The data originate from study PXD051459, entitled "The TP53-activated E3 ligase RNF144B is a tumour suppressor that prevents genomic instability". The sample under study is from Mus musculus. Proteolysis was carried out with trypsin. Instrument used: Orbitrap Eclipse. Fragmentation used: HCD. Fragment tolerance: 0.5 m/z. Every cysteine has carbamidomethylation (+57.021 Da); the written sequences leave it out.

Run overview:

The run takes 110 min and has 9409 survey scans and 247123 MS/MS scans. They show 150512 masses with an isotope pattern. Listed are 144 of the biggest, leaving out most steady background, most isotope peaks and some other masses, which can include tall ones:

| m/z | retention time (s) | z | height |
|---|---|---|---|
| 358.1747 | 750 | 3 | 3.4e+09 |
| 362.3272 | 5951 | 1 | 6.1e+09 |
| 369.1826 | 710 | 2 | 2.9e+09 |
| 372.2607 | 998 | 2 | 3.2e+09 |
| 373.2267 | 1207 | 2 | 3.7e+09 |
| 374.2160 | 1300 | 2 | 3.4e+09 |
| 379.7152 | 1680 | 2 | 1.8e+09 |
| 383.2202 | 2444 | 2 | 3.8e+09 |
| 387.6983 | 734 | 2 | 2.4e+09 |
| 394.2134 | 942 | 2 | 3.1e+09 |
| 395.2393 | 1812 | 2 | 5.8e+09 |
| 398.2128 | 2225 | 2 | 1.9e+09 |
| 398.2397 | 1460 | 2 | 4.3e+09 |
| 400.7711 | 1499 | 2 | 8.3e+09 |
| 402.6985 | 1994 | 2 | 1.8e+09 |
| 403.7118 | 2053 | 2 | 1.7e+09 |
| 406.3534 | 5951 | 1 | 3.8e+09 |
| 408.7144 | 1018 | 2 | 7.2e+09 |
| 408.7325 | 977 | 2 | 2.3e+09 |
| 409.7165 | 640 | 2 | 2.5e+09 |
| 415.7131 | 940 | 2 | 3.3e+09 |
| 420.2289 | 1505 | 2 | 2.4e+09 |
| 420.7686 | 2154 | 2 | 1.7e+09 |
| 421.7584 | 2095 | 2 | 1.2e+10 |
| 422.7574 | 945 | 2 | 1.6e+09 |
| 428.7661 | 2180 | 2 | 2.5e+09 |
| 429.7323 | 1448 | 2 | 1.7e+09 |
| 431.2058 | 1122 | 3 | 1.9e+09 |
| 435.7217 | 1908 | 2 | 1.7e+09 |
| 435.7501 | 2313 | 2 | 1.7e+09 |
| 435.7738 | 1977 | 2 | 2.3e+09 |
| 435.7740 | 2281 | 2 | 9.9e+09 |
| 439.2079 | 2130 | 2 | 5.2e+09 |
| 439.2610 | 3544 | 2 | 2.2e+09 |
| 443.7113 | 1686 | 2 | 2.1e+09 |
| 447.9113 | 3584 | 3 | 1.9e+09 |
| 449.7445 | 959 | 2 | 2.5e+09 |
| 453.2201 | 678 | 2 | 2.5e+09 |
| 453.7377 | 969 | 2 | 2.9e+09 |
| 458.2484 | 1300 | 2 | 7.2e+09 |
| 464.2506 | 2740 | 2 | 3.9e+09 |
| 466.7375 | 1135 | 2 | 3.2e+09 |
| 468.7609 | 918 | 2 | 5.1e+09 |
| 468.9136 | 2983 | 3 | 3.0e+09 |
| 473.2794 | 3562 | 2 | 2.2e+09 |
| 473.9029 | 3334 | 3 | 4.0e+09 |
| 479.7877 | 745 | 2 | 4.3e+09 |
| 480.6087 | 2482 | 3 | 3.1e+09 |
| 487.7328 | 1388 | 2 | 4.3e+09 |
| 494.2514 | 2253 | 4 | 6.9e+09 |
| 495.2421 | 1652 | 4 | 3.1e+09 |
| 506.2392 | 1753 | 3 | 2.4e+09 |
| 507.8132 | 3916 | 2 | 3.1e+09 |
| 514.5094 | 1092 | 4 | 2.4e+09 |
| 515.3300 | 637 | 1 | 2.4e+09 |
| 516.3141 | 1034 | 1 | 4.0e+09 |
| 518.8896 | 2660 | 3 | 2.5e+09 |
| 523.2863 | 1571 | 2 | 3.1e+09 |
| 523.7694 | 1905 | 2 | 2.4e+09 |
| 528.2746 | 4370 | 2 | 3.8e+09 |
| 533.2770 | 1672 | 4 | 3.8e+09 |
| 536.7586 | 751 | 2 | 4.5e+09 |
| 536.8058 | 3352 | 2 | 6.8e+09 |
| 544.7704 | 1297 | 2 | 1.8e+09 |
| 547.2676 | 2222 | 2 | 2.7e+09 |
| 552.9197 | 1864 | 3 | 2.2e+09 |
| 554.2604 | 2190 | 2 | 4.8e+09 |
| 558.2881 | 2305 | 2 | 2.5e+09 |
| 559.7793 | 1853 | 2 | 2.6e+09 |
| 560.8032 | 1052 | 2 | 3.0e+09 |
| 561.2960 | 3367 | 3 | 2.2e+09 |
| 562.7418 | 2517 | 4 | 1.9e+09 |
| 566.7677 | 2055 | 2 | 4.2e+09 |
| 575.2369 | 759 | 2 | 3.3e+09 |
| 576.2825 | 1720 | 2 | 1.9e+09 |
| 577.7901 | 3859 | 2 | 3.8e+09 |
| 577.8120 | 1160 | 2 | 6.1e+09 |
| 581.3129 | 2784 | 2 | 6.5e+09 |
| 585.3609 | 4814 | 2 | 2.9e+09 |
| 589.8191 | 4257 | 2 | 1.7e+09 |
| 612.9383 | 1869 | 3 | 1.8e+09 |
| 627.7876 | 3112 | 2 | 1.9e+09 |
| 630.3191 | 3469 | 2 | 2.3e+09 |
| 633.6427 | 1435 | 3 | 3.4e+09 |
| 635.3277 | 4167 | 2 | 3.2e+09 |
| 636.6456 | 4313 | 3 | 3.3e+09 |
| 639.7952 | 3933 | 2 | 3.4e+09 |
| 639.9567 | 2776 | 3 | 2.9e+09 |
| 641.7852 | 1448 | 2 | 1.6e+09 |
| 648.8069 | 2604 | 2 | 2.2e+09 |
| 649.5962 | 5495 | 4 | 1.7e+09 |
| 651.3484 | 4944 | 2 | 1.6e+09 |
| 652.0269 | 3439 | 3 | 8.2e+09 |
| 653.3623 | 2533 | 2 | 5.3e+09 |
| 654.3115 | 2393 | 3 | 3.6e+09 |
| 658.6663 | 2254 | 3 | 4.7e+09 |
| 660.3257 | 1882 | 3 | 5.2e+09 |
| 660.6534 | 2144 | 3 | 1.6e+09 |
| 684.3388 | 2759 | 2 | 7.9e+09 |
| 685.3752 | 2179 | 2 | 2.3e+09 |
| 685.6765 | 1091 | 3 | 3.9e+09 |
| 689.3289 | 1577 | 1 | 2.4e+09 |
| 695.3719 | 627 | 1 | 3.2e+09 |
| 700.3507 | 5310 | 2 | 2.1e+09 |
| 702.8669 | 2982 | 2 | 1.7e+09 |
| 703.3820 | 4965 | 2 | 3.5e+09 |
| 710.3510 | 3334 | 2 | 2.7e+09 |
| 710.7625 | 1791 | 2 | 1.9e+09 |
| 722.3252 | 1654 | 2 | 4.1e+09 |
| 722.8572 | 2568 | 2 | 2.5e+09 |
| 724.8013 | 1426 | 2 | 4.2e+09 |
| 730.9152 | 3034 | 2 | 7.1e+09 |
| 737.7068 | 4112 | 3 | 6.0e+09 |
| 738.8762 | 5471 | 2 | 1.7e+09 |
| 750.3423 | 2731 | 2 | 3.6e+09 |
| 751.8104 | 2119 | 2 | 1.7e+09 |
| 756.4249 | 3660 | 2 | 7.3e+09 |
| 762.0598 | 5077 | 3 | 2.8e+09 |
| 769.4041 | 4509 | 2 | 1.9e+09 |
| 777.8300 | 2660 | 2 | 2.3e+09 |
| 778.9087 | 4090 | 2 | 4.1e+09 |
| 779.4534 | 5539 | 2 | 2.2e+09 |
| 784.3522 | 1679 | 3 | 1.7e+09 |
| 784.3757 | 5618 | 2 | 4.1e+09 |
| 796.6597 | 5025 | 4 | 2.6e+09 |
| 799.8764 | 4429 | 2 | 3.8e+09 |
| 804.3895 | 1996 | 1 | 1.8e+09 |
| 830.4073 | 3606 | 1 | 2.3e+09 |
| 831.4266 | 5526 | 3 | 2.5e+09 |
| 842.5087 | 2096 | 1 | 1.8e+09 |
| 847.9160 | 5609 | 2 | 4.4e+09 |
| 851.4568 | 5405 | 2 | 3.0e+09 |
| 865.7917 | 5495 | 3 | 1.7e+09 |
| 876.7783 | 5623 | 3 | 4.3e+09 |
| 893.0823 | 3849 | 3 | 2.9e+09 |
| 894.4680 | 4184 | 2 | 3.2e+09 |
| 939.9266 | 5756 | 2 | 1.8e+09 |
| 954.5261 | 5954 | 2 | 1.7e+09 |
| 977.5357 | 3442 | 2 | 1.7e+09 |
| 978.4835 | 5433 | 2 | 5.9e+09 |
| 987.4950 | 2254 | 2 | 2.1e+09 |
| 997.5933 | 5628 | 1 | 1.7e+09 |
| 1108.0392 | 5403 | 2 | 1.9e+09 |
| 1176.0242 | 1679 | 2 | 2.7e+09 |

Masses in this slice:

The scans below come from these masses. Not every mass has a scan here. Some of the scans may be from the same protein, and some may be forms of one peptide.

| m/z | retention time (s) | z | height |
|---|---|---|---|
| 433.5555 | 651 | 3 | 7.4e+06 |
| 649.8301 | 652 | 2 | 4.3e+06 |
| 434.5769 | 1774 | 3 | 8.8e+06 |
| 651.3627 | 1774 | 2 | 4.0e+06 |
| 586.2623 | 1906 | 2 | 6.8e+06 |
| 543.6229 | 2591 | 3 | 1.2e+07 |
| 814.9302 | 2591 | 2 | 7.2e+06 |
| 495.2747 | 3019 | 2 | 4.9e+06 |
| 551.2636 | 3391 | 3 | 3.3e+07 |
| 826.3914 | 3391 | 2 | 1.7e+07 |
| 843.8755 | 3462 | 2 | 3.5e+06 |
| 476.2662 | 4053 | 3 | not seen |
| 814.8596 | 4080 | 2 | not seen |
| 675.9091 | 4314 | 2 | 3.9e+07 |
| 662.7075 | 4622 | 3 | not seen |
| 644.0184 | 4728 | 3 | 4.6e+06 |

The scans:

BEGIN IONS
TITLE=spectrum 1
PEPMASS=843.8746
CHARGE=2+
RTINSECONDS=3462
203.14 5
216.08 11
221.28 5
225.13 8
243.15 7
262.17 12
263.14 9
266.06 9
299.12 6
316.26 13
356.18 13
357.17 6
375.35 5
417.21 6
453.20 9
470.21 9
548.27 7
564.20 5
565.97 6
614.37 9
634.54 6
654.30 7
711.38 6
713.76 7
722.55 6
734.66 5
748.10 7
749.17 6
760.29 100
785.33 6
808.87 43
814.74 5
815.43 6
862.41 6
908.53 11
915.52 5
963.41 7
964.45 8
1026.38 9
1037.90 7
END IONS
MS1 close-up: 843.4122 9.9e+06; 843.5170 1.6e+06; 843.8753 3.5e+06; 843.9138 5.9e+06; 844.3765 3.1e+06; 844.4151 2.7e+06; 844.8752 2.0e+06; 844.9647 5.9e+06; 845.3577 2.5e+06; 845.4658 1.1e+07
Fragment ions: 316.26 = b2, 1026.38 = b8, 963.41 = y9, 548.27 = y5, 243.15 = y2-H2O, 862.41 = y8, 417.21 = b3, 299.12 = b2-NH3, 564.20 = b4
First choice: WETFCTNSLGETNK - strong

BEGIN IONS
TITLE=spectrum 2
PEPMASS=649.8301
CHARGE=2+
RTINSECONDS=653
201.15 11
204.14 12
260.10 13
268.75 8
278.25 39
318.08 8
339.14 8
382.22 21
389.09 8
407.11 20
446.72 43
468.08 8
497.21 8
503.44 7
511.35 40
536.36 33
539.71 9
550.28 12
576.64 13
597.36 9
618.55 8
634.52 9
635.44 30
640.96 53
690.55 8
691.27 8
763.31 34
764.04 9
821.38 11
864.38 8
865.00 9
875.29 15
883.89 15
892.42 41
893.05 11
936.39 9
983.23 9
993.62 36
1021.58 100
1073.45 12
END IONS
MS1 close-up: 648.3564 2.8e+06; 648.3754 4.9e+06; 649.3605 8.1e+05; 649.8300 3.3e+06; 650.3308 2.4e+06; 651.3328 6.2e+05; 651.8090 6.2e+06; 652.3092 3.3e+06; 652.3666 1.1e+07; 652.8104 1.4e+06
Fragment ions: 1021.58 = b8, 640.96 = p-H2O^2, 446.72 = y7^2 or b7^2, 892.42 = y7, 511.35 = b8^2, 278.25 = y2, 763.31 = y6, 536.36 = b4 or y4, 635.44 = b5, 382.22 = y6^2 or b6^2, 407.11 = y3 or b3, 875.29 = y7-NH3 or b7-NH3, 260.10 = y2-H2O, 618.55 = b5-NH3, 864.38 = a7
First choice: RIHEVQEEMK - very strong

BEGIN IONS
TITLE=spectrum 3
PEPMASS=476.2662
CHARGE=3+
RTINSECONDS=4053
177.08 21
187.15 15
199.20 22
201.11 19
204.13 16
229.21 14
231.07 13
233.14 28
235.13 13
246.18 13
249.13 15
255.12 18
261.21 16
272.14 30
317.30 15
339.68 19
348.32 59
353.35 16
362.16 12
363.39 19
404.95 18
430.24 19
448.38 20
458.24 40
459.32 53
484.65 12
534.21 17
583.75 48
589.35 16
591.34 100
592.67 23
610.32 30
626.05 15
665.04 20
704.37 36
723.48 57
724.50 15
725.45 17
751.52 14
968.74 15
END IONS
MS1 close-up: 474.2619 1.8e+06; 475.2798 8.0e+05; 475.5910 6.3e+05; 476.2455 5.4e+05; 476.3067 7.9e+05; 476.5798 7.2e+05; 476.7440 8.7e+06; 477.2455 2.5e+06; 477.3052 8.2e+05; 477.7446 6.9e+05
Fragment ions: 459.32 = b4, 583.75 = y10^2, 458.24 = y4, 233.14 = a2, 534.21 = y9^2, 261.21 = b2, 589.35 = y5, 484.65 = y8^2
First choice: LFVVLEHMSPVR - very strong

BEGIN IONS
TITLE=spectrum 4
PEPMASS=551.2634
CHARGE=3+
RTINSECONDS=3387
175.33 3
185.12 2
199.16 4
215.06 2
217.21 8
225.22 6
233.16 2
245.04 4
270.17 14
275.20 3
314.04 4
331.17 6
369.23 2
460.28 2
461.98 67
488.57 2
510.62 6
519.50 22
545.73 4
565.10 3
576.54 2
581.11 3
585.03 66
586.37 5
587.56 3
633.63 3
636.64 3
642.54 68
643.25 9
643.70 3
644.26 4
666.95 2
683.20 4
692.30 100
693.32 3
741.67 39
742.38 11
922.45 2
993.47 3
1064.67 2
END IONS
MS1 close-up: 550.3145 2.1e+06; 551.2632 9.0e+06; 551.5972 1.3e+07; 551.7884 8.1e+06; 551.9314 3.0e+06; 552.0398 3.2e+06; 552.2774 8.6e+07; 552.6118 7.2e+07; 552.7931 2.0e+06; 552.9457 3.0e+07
Fragment ions: 692.30 = y11^2, 642.54 = y10^2, 461.98 = y7^2, 585.03 = y9^2, 741.67 = y12^2, 519.50 = y8^2, 270.17 = b3, 331.17 = y2, 369.23 = b4, 460.28 = y3, 922.45 = y7
First choice: GLVVDMN[Deamidated]GFEEERR - strong

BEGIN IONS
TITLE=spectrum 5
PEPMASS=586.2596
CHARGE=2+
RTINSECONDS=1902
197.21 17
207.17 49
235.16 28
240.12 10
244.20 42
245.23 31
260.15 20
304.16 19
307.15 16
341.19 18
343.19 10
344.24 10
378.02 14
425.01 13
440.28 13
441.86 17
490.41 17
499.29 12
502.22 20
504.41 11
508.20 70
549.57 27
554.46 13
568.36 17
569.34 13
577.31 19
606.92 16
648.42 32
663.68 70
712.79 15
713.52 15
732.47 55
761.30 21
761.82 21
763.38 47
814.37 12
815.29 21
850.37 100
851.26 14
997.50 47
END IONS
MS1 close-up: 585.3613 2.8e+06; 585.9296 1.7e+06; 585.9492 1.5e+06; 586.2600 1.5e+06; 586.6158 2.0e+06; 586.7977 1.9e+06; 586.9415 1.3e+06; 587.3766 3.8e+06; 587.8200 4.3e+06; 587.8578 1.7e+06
Fragment ions: 850.37 = y8, 763.38 = y7, 997.50 = y9, 648.42 = y6, 260.15 = y2, 577.31 = p-H2O^2, 304.16 = b3-H2O, 490.41 = y4, 851.26 = y8 M+1, 499.29 = y9^2
First choice: SSFSN[Deamidated]SADDIK - very strong

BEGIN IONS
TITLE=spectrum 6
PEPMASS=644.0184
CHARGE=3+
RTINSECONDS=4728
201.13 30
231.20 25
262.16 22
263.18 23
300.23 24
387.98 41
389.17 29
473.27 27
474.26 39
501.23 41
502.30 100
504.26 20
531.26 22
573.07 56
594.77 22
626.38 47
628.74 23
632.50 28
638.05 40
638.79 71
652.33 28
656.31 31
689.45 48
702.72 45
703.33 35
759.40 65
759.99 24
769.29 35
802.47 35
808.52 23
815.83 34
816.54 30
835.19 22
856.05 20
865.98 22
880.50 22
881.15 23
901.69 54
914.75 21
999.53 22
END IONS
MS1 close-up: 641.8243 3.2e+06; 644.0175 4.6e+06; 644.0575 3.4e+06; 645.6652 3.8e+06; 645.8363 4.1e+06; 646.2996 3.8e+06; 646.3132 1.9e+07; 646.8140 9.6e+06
Fragment ions: 901.69 = y16^2, 689.45 = y6, 387.98 = y10^3, 802.47 = y7, 769.29 = b7, 656.31 = b6, 632.50 = y5, 808.52 = y14^2, 999.53 = b9, 835.19 = b15^2, 531.26 = y9^2, 865.98 = y15^2, 262.16 = y2, 504.26 = y4
First choice: KADIDLLTEEIGKLEDK - very strong

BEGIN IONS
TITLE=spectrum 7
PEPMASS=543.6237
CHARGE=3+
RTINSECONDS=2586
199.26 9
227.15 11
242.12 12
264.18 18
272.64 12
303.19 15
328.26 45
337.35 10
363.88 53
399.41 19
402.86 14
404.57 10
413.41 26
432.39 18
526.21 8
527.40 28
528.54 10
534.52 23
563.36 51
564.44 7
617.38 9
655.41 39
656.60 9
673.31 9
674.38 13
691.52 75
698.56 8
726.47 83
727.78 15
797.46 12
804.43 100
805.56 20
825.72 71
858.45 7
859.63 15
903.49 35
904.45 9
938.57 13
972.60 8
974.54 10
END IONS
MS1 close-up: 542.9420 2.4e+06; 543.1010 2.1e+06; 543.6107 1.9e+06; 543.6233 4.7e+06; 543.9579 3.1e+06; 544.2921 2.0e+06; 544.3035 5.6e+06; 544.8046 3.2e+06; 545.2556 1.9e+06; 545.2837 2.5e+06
Fragment ions: 804.43 = y6, 726.47 = b6, 691.52 = y5, 825.72 = b7, 363.88 = b6^2, 563.36 = y4, 328.26 = b5^2, 655.41 = b5, 903.49 = y7, 527.40 = b4, 413.41 = b7^2, 805.56 = y6 M+1, 399.41 = b3, 264.18 = b4^2, 432.39 = y3, 303.19 = y2, 402.86 = y6^2, 674.38 = y5-NH3, 938.57 = b8, 528.54 = b4 M+1, 404.57 = b7-H2O^2, 974.54 = y8, 673.31 = y5-H2O, 656.60 = b5 M+1, 904.45 = y7 M+1, 698.56 = a6, 564.44 = y4 M+1
First choice: RELQQAVLQMEQR - very strong

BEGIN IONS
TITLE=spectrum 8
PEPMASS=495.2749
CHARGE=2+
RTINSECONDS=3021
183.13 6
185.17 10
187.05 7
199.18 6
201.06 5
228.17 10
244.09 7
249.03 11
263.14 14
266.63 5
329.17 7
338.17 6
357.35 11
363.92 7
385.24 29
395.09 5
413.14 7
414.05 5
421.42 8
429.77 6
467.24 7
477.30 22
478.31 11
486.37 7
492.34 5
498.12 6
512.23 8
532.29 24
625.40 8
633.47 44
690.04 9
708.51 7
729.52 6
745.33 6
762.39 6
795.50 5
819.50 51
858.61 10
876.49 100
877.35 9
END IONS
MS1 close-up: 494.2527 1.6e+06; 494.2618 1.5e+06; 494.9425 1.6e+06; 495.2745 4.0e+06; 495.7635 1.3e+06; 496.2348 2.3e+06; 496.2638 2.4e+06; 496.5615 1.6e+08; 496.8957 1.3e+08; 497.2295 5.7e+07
Fragment ions: 876.49 = y8, 819.50 = y7, 633.47 = y5, 385.24 = y3, 532.29 = y4, 357.35 = b4, 858.61 = y8-H2O, 228.17 = b3, 877.35 = y8 M+1, 329.17 = a4, 486.37 = p-H2O^2, 762.39 = y6, 745.33 = y6-NH3
First choice: LGGETFPLR - very strong

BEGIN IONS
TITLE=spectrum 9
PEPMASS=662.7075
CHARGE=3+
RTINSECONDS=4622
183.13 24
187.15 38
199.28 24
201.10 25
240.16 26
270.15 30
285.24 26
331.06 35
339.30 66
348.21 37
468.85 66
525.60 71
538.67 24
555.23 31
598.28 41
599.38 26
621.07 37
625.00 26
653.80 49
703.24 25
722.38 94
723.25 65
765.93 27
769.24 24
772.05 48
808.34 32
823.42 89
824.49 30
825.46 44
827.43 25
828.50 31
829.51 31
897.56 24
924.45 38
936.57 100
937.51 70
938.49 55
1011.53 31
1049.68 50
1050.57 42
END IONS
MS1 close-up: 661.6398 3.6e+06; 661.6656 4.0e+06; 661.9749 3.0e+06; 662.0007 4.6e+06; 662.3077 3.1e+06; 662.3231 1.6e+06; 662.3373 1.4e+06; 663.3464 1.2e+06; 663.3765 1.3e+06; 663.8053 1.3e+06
Fragment ions: 936.57 = y8, 823.42 = y15^2, 525.60 = y9^2 or b10^2, 1049.68 = y9, 825.46 = b16^2, 598.28 = b6, 897.56 = b17-H2O^2
First choice: KDPLSGLLLLPAMLEGYR - moderate; alternatively RQPESPLQLLTPTYITK as its M+1 isotope - very weak

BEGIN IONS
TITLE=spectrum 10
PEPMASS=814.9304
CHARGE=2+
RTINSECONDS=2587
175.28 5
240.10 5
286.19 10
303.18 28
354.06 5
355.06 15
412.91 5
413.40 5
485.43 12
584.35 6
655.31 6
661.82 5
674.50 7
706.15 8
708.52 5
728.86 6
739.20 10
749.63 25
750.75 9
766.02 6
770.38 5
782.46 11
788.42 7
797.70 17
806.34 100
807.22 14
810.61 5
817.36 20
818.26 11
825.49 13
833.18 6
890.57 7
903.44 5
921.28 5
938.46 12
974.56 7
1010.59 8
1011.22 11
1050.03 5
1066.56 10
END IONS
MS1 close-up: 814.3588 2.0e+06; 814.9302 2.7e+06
Same neutral mass as scan 7, in a different charge state and at about the same time. Shared peaks include that scan's b5, b7, b7^2, b8, y2, y7 and y8.
Fragment ions: 806.34 = p-H2O^2, 303.18 = y2, 825.49 = b7, 938.46 = b8, 1066.56 = b9, 286.19 = b2, 974.56 = y8, 655.31 = b5, 903.44 = y7, 413.40 = b7^2, 708.52 = b6-H2O, 175.28 = y1
First choice: RELQQAVLQMEQR - very strong

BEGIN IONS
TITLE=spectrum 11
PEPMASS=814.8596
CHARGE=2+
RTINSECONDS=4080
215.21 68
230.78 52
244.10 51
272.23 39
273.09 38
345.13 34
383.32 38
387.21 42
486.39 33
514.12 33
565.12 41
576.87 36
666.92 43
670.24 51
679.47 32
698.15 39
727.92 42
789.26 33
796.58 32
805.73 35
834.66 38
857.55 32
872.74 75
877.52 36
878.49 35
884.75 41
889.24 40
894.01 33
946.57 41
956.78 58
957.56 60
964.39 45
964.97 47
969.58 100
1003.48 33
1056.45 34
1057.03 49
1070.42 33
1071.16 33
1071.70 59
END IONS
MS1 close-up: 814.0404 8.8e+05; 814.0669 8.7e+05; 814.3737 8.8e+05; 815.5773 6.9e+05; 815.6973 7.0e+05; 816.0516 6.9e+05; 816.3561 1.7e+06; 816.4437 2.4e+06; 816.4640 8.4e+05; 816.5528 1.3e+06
Fragment ions: 969.58 = y10, 215.21 = y2, 670.24 = y7, 387.21 = y4, 272.23 = y3, 805.73 = p-H2O^2, 345.13 = b3, 1056.45 = b10, 486.39 = y5
First choice: TDQPSMPSDPSVN[Deamidated]GPV - very strong

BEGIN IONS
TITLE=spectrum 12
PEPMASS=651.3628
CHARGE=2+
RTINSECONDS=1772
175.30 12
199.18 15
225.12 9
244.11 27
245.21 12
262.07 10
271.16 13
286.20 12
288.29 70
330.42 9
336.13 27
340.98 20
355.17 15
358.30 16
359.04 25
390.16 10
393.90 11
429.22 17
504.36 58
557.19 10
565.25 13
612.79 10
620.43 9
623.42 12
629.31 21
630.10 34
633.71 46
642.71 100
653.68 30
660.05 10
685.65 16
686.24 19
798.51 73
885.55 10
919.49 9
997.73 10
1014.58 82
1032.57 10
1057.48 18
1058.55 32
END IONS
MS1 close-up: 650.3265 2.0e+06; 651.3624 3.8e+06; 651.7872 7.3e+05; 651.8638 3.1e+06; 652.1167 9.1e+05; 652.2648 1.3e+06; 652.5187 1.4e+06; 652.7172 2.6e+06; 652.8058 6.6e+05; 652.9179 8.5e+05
Fragment ions: 642.71 = p-H2O^2, 1014.58 = b10, 798.51 = b8, 288.29 = y2, 504.36 = y4, 271.16 = y2-NH3, 175.30 = y1, 1032.57 = y10, 885.55 = b9, 919.49 = y9
First choice: RLITGAADSELR - very strong

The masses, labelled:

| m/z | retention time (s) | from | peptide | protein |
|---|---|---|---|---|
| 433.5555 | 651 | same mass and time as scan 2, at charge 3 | RIHEVQEEMK | Ube4b |
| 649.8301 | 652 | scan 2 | RIHEVQEEMK | Ube4b |
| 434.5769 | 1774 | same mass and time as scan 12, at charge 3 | RLITGAADSELR | Wdr3 |
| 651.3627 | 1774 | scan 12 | RLITGAADSELR | Wdr3 |
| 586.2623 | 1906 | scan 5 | SSFSN[Deamidated]SADDIK | Cbx5 |
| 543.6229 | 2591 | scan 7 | RELQQAVLQMEQR | Nucb1 |
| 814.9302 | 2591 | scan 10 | RELQQAVLQMEQR | Nucb1 |
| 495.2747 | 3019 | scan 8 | LGGETFPLR | Tcaf1 |
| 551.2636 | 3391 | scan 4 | GLVVDMN[Deamidated]GFEEERR | Aars1 |
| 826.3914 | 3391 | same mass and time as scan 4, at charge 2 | GLVVDMN[Deamidated]GFEEERR | Aars1 |
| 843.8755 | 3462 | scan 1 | WETFCTNSLGETNK | Ppp6r3 |
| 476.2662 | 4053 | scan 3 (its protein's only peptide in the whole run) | LFVVLEHMSPVR | Wrap73 (rests on one peptide) |
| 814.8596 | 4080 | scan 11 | TDQPSMPSDPSVN[Deamidated]GPV | Ppp6r3 |
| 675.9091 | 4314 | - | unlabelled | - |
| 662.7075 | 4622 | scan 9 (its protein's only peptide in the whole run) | KDPLSGLLLLPAMLEGYR (uncertain) | Evpl, if the peptide is right (rests on one peptide) |
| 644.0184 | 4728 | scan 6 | KADIDLLTEEIGKLEDK | Snx7 |

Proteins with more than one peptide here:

- Scans 1 and 11: 2 peptides of Serine/threonine-protein phosphatase 6 regulatory subunit 3 (Ppp6r3, Q922D4). These scans cover residues 496-509 and 829-844 of its 844 residues.